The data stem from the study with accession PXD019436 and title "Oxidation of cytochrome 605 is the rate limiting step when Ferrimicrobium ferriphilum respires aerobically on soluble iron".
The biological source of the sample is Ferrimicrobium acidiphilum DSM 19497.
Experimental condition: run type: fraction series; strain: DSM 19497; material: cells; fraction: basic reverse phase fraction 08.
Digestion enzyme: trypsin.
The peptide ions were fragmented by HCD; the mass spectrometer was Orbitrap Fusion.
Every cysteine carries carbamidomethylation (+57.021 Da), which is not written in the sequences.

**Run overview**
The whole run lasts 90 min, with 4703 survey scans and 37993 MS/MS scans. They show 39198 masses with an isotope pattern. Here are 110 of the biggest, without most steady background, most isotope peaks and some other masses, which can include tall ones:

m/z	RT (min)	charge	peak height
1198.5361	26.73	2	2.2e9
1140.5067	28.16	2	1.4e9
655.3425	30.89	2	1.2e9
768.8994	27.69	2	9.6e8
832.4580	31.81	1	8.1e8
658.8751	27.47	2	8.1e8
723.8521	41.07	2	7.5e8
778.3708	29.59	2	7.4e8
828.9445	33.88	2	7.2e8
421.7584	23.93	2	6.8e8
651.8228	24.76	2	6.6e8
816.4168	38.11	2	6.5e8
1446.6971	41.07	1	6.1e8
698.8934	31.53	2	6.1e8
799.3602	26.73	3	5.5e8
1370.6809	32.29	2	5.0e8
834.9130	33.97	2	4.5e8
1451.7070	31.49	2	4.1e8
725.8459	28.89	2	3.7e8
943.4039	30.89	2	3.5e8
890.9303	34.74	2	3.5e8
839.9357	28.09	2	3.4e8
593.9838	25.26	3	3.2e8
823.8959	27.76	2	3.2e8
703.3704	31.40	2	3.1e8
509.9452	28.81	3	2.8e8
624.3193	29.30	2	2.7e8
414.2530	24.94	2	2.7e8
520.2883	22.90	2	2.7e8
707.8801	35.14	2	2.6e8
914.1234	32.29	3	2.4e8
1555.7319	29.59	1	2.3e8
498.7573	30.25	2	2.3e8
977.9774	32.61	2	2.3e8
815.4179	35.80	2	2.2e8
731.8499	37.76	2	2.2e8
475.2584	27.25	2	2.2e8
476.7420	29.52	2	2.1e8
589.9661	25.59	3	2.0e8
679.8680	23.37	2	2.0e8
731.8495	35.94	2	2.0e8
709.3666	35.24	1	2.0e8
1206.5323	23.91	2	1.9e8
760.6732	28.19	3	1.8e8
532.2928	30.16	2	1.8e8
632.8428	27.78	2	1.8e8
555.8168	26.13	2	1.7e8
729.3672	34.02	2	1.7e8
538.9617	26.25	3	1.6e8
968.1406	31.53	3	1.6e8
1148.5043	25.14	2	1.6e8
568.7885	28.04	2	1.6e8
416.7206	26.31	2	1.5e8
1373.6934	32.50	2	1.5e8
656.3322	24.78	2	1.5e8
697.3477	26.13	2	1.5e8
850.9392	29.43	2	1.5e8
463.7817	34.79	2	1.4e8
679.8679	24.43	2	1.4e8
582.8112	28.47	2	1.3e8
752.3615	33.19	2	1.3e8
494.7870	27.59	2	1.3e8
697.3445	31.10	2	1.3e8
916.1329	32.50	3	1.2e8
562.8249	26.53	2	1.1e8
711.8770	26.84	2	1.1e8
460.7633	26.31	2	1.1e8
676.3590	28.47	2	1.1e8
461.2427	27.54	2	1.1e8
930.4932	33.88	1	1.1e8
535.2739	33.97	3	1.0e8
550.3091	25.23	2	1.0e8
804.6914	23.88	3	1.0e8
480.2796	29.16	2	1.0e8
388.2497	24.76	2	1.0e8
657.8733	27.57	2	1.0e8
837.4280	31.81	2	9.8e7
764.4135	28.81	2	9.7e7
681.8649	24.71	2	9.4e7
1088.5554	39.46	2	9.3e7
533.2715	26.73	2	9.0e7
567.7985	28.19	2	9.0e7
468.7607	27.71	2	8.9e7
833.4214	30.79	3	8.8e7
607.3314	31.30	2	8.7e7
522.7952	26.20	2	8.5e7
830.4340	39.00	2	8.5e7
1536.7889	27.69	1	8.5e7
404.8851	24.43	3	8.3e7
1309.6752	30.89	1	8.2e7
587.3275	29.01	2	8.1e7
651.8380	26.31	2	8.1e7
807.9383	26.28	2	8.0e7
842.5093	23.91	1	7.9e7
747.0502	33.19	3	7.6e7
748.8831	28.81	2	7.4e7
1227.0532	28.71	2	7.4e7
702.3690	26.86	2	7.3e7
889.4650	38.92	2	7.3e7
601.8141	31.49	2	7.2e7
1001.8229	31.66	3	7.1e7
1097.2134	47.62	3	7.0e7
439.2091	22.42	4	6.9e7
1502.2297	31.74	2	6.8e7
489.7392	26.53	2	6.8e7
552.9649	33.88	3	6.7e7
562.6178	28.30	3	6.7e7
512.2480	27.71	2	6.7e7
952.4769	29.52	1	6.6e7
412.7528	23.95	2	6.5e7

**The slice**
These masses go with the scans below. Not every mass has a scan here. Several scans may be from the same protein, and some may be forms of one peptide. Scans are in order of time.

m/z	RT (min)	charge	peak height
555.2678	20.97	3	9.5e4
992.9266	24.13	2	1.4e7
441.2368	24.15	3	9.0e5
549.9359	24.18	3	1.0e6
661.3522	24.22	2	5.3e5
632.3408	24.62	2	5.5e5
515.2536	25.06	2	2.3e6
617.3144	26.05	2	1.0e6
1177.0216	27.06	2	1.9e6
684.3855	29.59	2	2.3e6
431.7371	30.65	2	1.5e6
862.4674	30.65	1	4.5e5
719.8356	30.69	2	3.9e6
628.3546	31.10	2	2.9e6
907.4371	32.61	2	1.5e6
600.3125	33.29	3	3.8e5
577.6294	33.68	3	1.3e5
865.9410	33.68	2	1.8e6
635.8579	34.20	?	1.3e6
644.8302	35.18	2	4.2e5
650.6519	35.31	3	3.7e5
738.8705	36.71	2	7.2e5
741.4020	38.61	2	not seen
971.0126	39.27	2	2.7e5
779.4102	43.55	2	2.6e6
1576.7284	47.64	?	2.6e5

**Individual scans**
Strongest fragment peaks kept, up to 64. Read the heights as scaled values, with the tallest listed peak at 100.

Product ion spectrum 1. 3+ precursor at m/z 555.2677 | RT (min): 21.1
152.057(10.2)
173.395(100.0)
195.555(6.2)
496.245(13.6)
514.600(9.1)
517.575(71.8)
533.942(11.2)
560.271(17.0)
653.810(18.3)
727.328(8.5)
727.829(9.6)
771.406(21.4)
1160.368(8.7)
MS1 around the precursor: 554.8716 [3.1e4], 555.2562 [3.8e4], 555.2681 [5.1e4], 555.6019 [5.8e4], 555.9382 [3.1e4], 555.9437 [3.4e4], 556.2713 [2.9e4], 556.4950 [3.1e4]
Ion assignments:
ion	m/z
y_12^2+	653.810
y_13^2+ +M(ox)	727.328
y_14^3+ +P	517.575
y_13^2+ isotope	727.829
Sequence: IPM(ox)QMASGSEGIDRR (0.55)

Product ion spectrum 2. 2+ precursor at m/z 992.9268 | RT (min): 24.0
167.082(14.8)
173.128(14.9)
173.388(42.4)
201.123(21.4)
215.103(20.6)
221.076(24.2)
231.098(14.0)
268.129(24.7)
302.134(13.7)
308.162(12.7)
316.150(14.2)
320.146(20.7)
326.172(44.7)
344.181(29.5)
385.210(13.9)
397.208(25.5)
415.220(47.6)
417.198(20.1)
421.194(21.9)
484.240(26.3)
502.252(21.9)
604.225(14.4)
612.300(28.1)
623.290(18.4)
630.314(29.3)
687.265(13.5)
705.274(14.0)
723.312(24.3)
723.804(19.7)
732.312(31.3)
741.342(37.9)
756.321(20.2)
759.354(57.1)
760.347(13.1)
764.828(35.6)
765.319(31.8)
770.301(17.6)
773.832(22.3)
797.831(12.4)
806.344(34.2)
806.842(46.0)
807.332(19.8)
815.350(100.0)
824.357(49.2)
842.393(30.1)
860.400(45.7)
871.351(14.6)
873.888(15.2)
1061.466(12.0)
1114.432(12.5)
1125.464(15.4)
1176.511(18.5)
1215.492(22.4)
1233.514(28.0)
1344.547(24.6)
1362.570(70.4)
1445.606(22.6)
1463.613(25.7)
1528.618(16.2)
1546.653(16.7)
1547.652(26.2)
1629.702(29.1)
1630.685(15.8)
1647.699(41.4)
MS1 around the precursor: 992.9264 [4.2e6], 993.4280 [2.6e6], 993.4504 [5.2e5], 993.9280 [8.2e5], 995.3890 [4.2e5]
Ion assignments:
ion	m/z
y_2 +DS	221.076
y_3 +V	320.146
y_4 +T	421.194
y_6 +TT	623.290
y_11	1125.464
b_2 +ET	231.098
b_3 +L	344.181
b_4 +A	415.220
b_5 +S	502.252
b_6 +Q	630.314
b_7 +E	759.354
b_8 +T	860.400
b_10 +SN	1061.466
b_11 +D	1176.511
b_12 +G	1233.514
b_13 +E	1362.570
b_14 +T	1463.613
y_3-18	302.134
b_3-18	326.172
b_4-18	397.208
b_5-18	484.240
b_6-18	612.300
b_7-18	741.342
b_8-18	842.393
b_13-18	1344.547
b_14-18	1445.606
b_15-18	1546.653
b_15-17	1547.652
b_16-18	1647.699
TV-28 internal	173.128
TV internal	201.123
VD internal	215.103
TVD internal	316.150
TTVD internal	417.198
Sequence: ETLASQETSNDGETTTVDS (0.99)

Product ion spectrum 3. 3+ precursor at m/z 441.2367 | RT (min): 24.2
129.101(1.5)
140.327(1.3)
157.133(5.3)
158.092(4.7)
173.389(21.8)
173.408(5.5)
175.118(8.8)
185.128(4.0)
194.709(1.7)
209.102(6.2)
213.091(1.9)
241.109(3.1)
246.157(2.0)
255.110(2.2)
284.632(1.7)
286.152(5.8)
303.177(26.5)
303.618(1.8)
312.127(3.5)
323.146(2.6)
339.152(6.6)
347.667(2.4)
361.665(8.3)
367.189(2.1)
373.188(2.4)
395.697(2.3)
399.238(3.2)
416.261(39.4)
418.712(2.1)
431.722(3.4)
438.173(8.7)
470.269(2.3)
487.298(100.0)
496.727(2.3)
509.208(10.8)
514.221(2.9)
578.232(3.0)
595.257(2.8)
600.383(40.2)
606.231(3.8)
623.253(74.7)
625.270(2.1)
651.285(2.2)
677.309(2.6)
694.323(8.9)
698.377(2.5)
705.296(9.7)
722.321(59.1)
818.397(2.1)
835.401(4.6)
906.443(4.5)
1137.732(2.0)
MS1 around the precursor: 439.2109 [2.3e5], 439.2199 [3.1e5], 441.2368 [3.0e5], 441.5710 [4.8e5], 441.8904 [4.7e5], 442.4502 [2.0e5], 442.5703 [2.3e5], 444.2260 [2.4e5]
Ion assignments:
ion	m/z
y_1 +R	175.118
y_2 +A	246.157
y_3 +G	303.177
y_4 +L	416.261
y_5 +A	487.298
y_6 +L	600.383
b_2 +AH	209.102
b_3 +N	323.146
b_4 +D	438.173
b_5 +A	509.208
b_5^2+	255.110
b_6 +N	623.253
b_6^2+	312.127
b_7 +V	722.321
b_7^2+	361.665
b_8 +L	835.401
b_9 +A	906.443
y_1-17	158.092
y_3-17	286.152
y_4-17	399.238
y_5-17	470.269
b_6-17	606.231
b_6-17^2+	303.618
b_7-17	705.296
a_6	595.257
a_7	694.323
LA-28 internal	157.133
LA internal	185.128
Sequence: AHNDANVLALGAR (0.99)

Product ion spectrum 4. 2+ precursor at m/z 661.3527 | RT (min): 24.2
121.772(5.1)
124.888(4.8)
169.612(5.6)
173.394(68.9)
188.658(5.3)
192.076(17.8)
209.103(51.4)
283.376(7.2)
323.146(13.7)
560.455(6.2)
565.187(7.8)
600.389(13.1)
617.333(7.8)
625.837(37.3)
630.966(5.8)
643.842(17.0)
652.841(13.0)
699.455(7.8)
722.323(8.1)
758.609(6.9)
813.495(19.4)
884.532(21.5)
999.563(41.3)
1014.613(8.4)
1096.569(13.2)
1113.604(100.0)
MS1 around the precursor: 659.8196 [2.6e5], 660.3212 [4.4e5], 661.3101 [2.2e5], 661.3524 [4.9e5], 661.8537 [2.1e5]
Same neutral mass as scan 3, in a different charge state and at about the same time. Recurring here: that scan's b_2, b_3, b_7 and y_6.
Ion assignments:
ion	m/z
y_6	600.389
y_7 +V	699.455
y_8 +N	813.495
y_9 +A	884.532
y_10 +D	999.563
y_11 +N	1113.604
y_12^2+ +H	625.837
b_2 +AH	209.103
b_3 +N	323.146
b_7	722.323
y_11-17	1096.569
precursor-17^2+	652.841
Sequence: AHNDANVLALGAR (0.99)

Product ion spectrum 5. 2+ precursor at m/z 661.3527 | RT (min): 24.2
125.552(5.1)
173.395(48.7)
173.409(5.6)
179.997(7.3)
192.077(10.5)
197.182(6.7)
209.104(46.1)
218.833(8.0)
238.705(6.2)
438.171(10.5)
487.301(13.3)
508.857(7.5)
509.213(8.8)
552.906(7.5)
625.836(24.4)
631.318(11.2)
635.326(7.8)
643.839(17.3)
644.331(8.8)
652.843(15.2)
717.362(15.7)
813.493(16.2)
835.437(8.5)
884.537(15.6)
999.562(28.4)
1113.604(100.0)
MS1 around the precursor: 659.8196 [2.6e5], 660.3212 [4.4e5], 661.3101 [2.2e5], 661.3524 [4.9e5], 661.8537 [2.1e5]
The same precursor as scan 4 and at about the same time. The peaks in common include that scan's b_2, y_8, y_9, y_10, y_11 and y_12^2+.
Ion assignments:
ion	m/z
y_5	487.301
y_8 +NVL	813.493
y_9 +A	884.537
y_10 +D	999.562
y_11 +N	1113.604
y_12^2+ +H	625.836
b_2 +AH	209.104
b_4 +ND	438.171
b_5 +A	509.213
precursor-17^2+	652.843
Sequence: AHNDANVLALGAR (0.99)

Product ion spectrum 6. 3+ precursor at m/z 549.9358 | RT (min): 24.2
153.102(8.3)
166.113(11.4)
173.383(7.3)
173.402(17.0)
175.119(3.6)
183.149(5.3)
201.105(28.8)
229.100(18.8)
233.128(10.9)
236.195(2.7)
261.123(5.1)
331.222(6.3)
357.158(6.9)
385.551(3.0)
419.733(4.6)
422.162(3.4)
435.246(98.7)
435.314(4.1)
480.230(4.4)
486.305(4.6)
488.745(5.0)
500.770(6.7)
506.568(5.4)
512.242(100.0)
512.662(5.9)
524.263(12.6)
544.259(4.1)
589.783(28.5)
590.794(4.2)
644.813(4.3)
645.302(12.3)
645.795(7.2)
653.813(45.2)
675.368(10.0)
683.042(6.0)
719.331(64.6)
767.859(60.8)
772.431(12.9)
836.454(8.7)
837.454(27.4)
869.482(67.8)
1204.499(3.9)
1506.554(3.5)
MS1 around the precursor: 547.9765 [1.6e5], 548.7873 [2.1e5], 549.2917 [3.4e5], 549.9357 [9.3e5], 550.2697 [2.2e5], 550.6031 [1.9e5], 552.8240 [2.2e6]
Ion assignments:
ion	m/z
y_1 +R	175.119
y_2 +R	331.222
y_2^2+	166.113
y_9^2+	488.745
y_10^2+ +A	524.263
y_11^2+ +M	589.783
y_12^2+ +Q	653.813
y_13^2+ +M	719.331
y_14^2+ +P	767.859
y_14^3+	512.242
y_9-17^2+	480.230
y_12-18^2+	644.813
y_12-17^2+	645.302
a_2	183.149
precursor-17^3+	544.259
PMQ internal	357.158
Sequence: IPMQMASGSEGIDRR (0.99)

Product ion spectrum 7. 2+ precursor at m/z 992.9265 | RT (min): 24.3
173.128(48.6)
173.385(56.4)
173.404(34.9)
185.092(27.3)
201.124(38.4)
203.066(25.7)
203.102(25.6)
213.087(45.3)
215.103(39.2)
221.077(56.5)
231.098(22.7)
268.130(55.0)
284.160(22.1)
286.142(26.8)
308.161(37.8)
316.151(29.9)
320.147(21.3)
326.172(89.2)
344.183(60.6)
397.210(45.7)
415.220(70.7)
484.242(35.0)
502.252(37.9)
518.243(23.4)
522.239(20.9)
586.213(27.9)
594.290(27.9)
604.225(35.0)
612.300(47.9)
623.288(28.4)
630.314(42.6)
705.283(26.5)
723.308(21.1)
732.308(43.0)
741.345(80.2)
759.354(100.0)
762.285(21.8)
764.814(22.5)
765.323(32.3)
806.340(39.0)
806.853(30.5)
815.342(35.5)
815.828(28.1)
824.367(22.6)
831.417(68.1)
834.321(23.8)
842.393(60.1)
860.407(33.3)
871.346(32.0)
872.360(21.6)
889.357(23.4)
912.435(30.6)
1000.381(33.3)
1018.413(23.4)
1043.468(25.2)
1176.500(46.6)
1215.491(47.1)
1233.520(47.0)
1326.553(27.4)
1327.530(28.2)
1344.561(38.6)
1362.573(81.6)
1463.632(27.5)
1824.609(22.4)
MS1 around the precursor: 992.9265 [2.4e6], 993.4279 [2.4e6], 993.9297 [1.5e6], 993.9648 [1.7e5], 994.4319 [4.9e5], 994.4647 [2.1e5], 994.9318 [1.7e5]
Same precursor as scan 2 and at about the same time. Shared peaks include that scan's b_8, b_11, b_12, b_13, b_14, y_2, y_3 and y_6.
Ion assignments:
ion	m/z
y_2 +DS	221.077
y_3 +V	320.147
y_5 +TT	522.239
y_6 +T	623.288
b_2 +ET	231.098
b_3 +L	344.183
b_4 +A	415.220
b_5 +S	502.252
b_6 +Q	630.314
b_7 +E	759.354
b_8 +T	860.407
b_11 +SND	1176.500
b_12 +G	1233.520
b_13 +E	1362.573
b_14 +T	1463.632
y_2-18	203.066
b_2-18	213.087
b_3-18	326.172
b_4-18	397.210
b_5-18	484.242
b_6-18	612.300
b_7-18	741.345
b_8-18	842.393
b_10-18	1043.468
b_13-18	1344.561
a_2	203.102
TV-28 internal	173.128
TV internal	201.124
VD internal	215.103
TVD internal	316.151
Sequence: ETLASQETSNDGETTTVDS (0.99)

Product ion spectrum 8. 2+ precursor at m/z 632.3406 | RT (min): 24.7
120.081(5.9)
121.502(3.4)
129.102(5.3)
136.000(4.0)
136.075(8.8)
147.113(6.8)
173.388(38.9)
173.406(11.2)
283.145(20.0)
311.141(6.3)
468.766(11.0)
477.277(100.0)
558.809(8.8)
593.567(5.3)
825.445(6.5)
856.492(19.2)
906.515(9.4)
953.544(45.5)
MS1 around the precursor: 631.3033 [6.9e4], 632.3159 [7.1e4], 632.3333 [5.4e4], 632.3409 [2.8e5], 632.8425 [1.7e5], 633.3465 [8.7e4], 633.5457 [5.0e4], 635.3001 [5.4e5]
Ion assignments:
ion	m/z
y_1 +K	147.113
y_7	856.492
y_8 +P	953.544
y_8^2+	477.277
y_9^2+ +Y	558.809
b_2 +FY	311.141
y_1-18	129.102
y_8-17^2+	468.766
a_2	283.145
immonium F	120.081
immonium Y	136.075
Sequence: FYPPDREVLK (0.90)

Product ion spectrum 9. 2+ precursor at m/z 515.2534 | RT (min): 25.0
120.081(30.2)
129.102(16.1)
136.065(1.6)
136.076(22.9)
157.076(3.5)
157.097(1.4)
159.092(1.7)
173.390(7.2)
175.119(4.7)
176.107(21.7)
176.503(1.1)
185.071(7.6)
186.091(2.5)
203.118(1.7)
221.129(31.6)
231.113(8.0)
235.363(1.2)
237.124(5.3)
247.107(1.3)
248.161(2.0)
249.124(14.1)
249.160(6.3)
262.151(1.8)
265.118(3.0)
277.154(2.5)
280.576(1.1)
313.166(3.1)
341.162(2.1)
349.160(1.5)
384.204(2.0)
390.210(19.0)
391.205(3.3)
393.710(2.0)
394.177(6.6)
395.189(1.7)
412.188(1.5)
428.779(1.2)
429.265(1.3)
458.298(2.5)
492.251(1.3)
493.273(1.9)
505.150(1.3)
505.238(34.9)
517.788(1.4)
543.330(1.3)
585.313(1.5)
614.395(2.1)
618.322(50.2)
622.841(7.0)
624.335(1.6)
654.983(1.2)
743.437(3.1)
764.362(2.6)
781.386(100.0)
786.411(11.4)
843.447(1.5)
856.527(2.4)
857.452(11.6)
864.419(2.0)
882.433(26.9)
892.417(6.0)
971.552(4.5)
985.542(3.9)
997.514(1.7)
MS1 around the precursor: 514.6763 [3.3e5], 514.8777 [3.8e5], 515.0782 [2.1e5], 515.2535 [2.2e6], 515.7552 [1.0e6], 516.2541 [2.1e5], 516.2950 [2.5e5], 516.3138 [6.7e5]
Ion assignments:
ion	m/z
y_1 +R	175.119
y_2 +S	262.151
y_3 +Q	390.210
y_4 +D	505.238
y_5 +L	618.322
y_6 +Y	781.386
y_7 +T	882.433
b_2 +FT	249.124
b_3 +Y	412.188
y_6-17	764.362
y_7-18	864.419
b_2-18	231.113
b_3-18	394.177
a_2	221.129
TY-28 internal	237.124
TY-18 internal	247.107
YL-28 internal	249.160
TY internal	265.118
YL internal	277.154
immonium F	120.081
immonium Y	136.076
Sequence: FTYLDQSR (0.99)

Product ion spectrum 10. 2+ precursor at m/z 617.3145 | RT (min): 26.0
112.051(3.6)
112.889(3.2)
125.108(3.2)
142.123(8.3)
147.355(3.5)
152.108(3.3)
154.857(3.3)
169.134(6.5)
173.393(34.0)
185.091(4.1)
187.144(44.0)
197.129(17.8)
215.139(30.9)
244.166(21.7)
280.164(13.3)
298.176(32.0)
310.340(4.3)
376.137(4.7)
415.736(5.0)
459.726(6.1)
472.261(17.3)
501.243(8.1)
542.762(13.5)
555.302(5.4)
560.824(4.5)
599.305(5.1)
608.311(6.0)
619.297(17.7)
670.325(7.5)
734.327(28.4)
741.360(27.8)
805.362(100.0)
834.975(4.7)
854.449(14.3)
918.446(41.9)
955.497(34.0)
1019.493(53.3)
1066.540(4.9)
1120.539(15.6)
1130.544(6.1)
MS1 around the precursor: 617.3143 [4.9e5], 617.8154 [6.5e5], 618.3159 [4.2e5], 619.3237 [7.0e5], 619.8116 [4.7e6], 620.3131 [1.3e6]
Ion assignments:
ion	m/z
y_2 +PK	244.166
y_4 +PM	472.261
y_5 +M(ox)	619.297
y_6 +D	734.327
y_7 +A	805.362
y_8 +L	918.446
y_8^2+	459.726
y_9 +T	1019.493
y_10 +T	1120.539
b_2 +LT	215.139
y_5-64	555.302
y_6-64	670.325
y_7-64	741.360
y_8-64	854.449
y_9-64	955.497
y_9-18^2+	501.243
b_2-18	197.129
b_3-18	298.176
a_2	187.144
precursor-18^2+	608.311
M(ox)PM internal	376.137
Sequence: LTTLADM(ox)PMPK (0.98)

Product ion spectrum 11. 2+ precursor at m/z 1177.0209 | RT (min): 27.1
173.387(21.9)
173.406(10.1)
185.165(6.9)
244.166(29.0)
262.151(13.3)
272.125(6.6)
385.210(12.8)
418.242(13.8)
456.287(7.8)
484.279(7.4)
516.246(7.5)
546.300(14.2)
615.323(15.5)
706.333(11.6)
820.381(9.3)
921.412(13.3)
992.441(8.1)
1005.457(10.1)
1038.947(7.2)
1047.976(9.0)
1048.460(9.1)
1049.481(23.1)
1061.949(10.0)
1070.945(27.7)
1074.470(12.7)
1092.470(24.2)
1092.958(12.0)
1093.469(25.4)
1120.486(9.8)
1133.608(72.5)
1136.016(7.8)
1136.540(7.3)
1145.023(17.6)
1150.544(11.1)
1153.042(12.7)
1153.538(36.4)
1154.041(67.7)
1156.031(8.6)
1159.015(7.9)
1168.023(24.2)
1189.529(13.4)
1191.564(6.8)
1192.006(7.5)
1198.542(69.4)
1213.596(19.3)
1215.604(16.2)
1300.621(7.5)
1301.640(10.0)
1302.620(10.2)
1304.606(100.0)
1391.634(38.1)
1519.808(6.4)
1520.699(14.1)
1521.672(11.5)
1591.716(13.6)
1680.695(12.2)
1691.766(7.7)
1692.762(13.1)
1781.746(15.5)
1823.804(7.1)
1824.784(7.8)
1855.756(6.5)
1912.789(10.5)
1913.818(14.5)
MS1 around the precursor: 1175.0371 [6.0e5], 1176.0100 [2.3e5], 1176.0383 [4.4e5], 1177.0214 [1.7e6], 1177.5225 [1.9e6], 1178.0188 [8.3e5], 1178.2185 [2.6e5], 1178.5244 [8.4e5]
Ion assignments:
ion	m/z
y_2 +SR	262.151
y_4 +GV	418.242
y_6 +GA	546.300
y_7 +C	706.333
y_8 +N	820.381
y_9 +T	921.412
y_10 +A	992.441
y_11 +G	1049.481
y_12 +T	1150.544
y_14 +PG	1304.606
y_15 +S	1391.634
y_16 +E	1520.699
y_17 +C	1680.695
y_18 +T	1781.746
y_19 +M	1912.789
y_22^2+ +NGG	1070.945
y_23^2+ +V	1120.486
y_13-18	1189.529
y_22-18^2+	1061.949
a_2	185.165
precursor-18^2+	1168.023
Sequence: LVNGGMTCESPGTGATNCGAGVSR (0.75)

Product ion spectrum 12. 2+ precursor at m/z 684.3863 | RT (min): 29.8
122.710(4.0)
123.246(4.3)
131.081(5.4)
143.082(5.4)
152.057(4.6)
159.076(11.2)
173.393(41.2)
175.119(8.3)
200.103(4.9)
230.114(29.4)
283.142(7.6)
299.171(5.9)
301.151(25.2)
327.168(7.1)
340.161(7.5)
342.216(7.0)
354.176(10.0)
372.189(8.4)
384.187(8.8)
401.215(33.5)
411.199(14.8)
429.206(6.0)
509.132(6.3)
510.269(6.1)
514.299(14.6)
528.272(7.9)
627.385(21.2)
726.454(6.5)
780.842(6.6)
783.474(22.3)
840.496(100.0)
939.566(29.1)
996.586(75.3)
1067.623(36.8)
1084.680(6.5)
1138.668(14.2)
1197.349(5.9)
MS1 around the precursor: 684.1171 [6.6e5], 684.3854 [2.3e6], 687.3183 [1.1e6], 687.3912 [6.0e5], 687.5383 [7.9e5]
Ion assignments:
ion	m/z
y_1 +R	175.119
y_3 +PE	401.215
y_4 +L	514.299
y_5 +I	627.385
y_6 +V	726.454
y_7 +G	783.474
y_8 +G	840.496
y_9 +V	939.566
y_10 +G	996.586
y_11 +A	1067.623
y_12 +A	1138.668
b_2 +SA	159.076
b_3 +A	230.114
b_4 +A	301.151
b_5 +A	372.189
b_6 +G	429.206
y_3-17	384.187
b_4-18	283.142
b_5-18	354.176
b_6-18	411.199
b_7-18	510.269
a_2	131.081
AA internal	143.082
AAG internal	200.103
AAGV internal	299.171
Sequence: SAAAAGVGGVILPER (0.99)

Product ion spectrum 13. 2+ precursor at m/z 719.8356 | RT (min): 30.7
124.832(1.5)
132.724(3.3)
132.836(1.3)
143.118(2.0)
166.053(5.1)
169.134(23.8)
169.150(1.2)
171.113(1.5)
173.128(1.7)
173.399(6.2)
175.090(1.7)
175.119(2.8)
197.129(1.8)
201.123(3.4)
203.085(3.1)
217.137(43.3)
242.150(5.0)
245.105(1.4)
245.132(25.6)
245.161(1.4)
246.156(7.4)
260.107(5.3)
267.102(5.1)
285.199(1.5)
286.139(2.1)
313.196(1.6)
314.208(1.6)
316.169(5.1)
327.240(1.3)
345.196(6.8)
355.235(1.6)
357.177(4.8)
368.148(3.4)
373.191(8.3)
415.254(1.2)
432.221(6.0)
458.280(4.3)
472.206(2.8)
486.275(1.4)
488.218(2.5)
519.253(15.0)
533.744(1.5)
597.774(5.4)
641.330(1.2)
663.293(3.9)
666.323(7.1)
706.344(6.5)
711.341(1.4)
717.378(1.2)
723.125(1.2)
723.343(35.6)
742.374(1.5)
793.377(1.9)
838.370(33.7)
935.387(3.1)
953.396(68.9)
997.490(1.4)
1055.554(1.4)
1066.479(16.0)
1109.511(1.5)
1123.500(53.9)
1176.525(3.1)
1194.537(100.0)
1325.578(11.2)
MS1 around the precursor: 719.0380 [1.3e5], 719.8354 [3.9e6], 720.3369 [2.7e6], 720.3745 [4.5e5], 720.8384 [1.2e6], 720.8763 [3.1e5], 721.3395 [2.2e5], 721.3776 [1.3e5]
Ion assignments:
ion	m/z
y_1 +R	175.119
y_2 +A	246.156
y_4 +GE	432.221
y_5 +S	519.253
y_6 +F	666.323
y_7 +G	723.343
y_8 +D	838.370
y_9 +D	953.396
y_10 +L	1066.479
y_10^2+	533.744
y_11 +G	1123.500
y_12 +A	1194.537
y_12^2+	597.774
y_13 +M	1325.578
y_13^2+	663.293
b_2 +IM	245.132
b_3 +A	316.169
b_4 +G	373.191
b_5 +L	486.275
y_9-18	935.387
y_12-18	1176.525
a_2	217.137
a_4	345.196
a_5	458.280
GL-28 internal	143.118
GL internal	171.113
MA-28 internal	175.090
MA internal	203.085
AGL internal	242.150
MAG internal	260.107
GLD internal	286.139
AGLD internal	357.177
Sequence: IMAGLDDGFSGEAR (0.99)

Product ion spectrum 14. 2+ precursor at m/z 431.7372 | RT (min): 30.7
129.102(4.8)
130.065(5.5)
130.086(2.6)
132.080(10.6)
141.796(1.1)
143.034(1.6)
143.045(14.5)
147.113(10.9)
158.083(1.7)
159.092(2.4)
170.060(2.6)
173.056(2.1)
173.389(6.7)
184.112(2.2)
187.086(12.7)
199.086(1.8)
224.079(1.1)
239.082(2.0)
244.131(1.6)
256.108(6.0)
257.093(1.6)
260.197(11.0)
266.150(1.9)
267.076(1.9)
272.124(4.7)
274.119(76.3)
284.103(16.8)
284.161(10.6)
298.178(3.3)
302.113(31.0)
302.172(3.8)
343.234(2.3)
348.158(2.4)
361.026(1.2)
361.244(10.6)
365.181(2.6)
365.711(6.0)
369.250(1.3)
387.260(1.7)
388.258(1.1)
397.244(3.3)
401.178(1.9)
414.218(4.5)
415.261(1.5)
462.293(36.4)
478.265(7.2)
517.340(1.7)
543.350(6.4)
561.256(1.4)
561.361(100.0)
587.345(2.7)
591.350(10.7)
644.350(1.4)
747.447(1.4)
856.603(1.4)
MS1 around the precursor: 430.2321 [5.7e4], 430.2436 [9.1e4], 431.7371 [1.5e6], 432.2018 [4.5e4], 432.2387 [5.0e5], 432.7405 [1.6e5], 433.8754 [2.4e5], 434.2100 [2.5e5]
Ion assignments:
ion	m/z
y_1 +K	147.113
y_2 +L	260.197
y_3 +T	361.244
y_4 +T	462.293
y_5 +V	561.361
y_6 +W	747.447
b_2 +DW	302.113
b_3 +V	401.178
y_1-18	129.102
y_1-17	130.086
y_3-18	343.234
y_5-18	543.350
y_6-17^2+	365.711
b_2-18	284.103
a_2	274.119
VTT-18 internal	284.161
VTT internal	302.172
immonium W	159.092
Sequence: DWVTTLK (0.99)

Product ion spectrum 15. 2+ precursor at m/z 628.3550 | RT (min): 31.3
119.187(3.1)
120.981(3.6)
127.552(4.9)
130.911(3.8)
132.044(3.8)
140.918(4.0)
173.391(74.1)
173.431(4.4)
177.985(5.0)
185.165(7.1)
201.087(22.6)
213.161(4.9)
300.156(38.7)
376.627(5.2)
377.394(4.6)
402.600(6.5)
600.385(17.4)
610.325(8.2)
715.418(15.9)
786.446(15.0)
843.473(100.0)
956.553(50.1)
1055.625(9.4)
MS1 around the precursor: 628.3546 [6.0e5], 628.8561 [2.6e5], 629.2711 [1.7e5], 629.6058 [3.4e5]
Ion assignments:
ion	m/z
y_6	600.385
y_7 +D	715.418
y_8 +A	786.446
y_9 +G	843.473
y_10 +L	956.553
y_11 +V	1055.625
b_2 +AE	201.087
b_3 +V	300.156
VL-28 internal	185.165
VL internal	213.161
Sequence: AEVLGADGIVGVR (0.99)

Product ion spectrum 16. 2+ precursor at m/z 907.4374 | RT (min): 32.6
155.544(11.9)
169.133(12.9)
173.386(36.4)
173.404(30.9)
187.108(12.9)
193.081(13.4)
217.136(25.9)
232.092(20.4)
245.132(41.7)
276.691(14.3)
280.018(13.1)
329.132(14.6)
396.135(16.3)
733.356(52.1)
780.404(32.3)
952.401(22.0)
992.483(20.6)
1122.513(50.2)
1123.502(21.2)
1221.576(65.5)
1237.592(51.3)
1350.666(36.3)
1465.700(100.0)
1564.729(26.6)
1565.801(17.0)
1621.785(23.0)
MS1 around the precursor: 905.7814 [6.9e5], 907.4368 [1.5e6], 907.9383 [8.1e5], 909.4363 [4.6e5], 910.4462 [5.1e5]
Ion assignments:
ion	m/z
y_2 +SS	193.081
b_2 +LM	245.132
b_7	780.404
b_9 +PD	992.483
b_12 +SGT	1237.592
b_13 +I	1350.666
b_14 +D	1465.700
b_14^2+	733.356
b_16 +VG	1621.785
y_3-18	232.092
a_2	217.136
Sequence: LMVGLEHPDSGTIDVGSS (0.90)

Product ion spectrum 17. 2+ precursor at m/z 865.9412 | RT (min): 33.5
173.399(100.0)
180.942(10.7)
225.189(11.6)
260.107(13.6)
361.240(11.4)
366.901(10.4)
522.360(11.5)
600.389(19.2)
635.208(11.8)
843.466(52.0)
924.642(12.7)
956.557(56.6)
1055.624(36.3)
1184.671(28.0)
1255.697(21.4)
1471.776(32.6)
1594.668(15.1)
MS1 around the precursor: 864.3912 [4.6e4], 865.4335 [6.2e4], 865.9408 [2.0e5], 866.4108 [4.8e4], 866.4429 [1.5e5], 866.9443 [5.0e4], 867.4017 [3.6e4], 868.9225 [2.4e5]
Compared with scan 15, the neutral mass is about 475.17 Da heavier. The peaks in common include scan 15's y_6, y_9, y_10 and y_11.
Ion assignments:
ion	m/z
y_6	600.389
y_9 +GAD	843.466
y_10 +L	956.557
y_11 +V	1055.624
y_12 +E	1184.671
y_13 +A	1255.697
y_15 +SE	1471.776
b_2 +MQ	260.107
Sequence: MQSEAEVLGADGIVGVR (0.90)

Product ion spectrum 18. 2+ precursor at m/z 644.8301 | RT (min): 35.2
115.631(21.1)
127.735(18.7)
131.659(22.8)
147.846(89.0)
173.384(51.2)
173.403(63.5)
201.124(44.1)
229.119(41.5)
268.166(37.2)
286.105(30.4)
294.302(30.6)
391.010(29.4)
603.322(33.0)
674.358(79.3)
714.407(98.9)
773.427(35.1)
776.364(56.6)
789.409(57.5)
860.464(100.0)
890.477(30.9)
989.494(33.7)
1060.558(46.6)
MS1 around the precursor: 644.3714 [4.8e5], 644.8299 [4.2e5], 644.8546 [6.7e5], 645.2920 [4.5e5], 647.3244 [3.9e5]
Ion assignments:
ion	m/z
y_4	603.322
y_5 +A	674.358
y_6 +V	773.427
y_7 +S	860.464
y_8 +E	989.494
y_9 +A	1060.558
b_2 +LD	229.119
a_2	201.124
Sequence: LDAESVAWLER (0.99)

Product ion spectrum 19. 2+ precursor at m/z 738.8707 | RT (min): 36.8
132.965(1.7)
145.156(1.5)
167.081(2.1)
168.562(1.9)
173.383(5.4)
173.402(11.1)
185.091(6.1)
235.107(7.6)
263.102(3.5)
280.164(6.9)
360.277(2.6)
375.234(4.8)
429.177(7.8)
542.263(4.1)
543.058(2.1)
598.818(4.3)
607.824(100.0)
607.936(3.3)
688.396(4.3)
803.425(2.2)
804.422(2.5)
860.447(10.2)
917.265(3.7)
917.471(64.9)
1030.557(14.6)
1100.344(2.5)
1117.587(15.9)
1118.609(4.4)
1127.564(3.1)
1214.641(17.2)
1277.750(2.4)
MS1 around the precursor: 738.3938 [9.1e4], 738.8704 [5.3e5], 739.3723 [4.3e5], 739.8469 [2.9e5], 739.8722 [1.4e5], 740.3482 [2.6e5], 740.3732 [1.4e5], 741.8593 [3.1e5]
Ion assignments:
ion	m/z
y_3 +SLR	375.234
y_6 +EAI	688.396
y_7 +D	803.425
y_8 +G	860.447
y_9 +G	917.471
y_10 +I	1030.557
y_11 +S	1117.587
y_12 +P	1214.641
y_12^2+	607.824
b_2 +DF	263.102
y_12-18^2+	598.818
b_4-18	429.177
b_5-18	542.263
a_2	235.107
PS-18 internal	167.081
PS internal	185.091
Sequence: DFPSIGGDEAISLR (0.99)

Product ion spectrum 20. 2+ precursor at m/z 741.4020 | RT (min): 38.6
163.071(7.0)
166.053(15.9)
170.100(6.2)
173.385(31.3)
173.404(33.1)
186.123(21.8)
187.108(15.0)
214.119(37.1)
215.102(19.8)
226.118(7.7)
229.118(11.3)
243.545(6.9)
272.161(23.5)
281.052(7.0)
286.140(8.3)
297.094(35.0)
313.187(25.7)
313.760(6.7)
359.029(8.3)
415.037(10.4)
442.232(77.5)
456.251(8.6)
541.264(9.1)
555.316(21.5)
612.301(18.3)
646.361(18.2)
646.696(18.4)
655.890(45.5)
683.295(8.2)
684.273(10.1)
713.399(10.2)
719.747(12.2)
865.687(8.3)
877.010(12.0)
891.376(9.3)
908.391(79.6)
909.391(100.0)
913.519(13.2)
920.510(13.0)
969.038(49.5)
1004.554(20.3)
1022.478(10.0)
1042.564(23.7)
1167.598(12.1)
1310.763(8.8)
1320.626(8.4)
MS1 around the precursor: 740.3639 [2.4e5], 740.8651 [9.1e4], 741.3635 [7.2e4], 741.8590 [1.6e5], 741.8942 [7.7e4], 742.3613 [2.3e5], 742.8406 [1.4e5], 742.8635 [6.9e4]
Ion assignments: nothing assigned
Sequence: no confident match

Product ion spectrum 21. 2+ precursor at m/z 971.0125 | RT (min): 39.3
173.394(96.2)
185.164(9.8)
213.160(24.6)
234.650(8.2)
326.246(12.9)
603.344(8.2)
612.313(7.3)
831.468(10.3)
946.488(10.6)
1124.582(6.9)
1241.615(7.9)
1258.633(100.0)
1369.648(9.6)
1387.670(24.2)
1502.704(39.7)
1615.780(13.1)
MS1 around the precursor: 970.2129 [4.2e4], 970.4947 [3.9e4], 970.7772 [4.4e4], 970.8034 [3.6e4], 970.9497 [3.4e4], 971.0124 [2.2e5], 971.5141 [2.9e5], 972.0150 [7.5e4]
Ion assignments:
ion	m/z
y_5	603.344
y_7 +LD	831.468
y_8 +D	946.488
y_11 +PTN	1258.633
y_12 +E	1387.670
y_13 +D	1502.704
y_14 +L	1615.780
b_2 +VL	213.160
b_3 +L	326.246
y_11-17	1241.615
a_2	185.164
Sequence: VLLLDEPTNDLDVDTLR (0.99)

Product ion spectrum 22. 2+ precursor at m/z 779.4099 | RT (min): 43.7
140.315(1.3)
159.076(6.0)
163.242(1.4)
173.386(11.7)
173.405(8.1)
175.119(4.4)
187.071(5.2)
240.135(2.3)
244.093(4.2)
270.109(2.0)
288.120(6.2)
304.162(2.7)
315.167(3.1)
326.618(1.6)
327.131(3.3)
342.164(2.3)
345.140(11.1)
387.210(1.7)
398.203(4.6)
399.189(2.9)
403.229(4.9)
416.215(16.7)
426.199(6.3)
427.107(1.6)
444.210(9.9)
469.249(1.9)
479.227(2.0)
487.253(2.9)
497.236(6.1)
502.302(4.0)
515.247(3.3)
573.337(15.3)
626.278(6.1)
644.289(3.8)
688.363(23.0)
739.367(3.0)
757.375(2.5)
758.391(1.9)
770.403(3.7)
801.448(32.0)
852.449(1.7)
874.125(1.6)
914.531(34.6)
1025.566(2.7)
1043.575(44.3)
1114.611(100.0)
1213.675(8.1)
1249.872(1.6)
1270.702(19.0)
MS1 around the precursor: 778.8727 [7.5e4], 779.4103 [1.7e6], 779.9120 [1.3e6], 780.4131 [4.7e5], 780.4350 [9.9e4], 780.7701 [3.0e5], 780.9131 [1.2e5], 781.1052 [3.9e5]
Ion assignments:
ion	m/z
y_1 +R	175.119
y_2 +E	304.162
y_3 +V	403.229
y_4 +V	502.302
y_5 +A	573.337
y_6 +D	688.363
y_7 +L	801.448
y_8 +L	914.531
y_9 +E	1043.575
y_10 +A	1114.611
y_11 +V	1213.675
y_12 +G	1270.702
b_2 +TG	159.076
b_3 +E	288.120
b_4 +G	345.140
b_5 +V	444.210
b_6 +A	515.247
b_7 +E	644.289
b_8 +L	757.375
y_9-18	1025.566
b_3-18	270.109
b_4-18	327.131
b_5-18	426.199
b_6-18	497.236
b_7-18	626.278
b_8-18	739.367
b_9-18	852.449
a_5	416.215
a_6	487.253
precursor-18^2+	770.403
GE internal	187.071
GEG internal	244.093
Sequence: TGEGVAELLDAVVER (0.99)

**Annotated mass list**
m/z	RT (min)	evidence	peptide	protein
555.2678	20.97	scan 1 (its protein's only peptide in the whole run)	IPM(ox)QMASGSEGIDRR (uncertain)	cbiL, if the peptide is right (rests on one peptide)
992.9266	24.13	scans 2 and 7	ETLASQETSNDGETTTVDS	khpB
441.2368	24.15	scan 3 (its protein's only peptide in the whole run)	AHNDANVLALGAR	rpiB (rests on one peptide)
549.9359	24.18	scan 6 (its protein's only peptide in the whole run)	IPMQMASGSEGIDRR	cbiL (rests on one peptide)
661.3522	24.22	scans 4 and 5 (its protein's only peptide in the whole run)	AHNDANVLALGAR	rpiB (rests on one peptide)
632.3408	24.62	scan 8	FYPPDREVLK	ettA
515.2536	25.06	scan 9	FTYLDQSR	ettA
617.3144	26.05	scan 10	LTTLADM(ox)PMPK	htpX
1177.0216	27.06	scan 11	LVNGGMTCESPGTGATNCGAGVSR (uncertain)	-
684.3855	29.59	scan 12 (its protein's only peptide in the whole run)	SAAAAGVGGVILPER	rlmB (rests on one peptide)
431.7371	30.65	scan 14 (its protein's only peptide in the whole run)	DWVTTLK	DUF403 domain-containing protein (A0A0D8FY23) (rests on one peptide)
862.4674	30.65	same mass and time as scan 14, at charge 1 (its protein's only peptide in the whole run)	DWVTTLK	DUF403 domain-containing protein (A0A0D8FY23) (rests on one peptide)
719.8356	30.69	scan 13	IMAGLDDGFSGEAR	ettA
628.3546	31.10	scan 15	AEVLGADGIVGVR	Heavy metal-binding domain-containing protein (A0A0D8FQK1)
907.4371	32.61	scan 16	LMVGLEHPDSGTIDVGSS	ettA
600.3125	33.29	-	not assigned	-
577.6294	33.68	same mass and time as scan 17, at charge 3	MQSEAEVLGADGIVGVR	Heavy metal-binding domain-containing protein (A0A0D8FQK1)
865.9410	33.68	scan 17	MQSEAEVLGADGIVGVR	Heavy metal-binding domain-containing protein (A0A0D8FQK1)
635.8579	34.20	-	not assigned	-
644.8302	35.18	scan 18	LDAESVAWLER	ettA
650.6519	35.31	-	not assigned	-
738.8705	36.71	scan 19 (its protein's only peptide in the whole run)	DFPSIGGDEAISLR	DinB superfamily protein (A0A0D8FW37) (rests on one peptide)
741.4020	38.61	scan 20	not assigned	-
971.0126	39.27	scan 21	VLLLDEPTNDLDVDTLR	ettA
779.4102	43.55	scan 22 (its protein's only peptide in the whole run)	TGEGVAELLDAVVER	lepA (rests on one peptide)
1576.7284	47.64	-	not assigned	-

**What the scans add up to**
- Scans 8, 9, 13, 16, 18 and 21: 6 peptides of Energy-dependent translational throttle protein EttA (ettA, A0A0D8FU70). These scans cover residues 25-34, 62-75, 204-214, 381-398, 401-408 and 478-494 of its 568 residues.
- Scans 15 and 17: 2 peptides of Heavy metal-binding domain-containing protein (FEAC_28580, A0A0D8FQK1). These scans cover residues 95-111 of its 275 residues.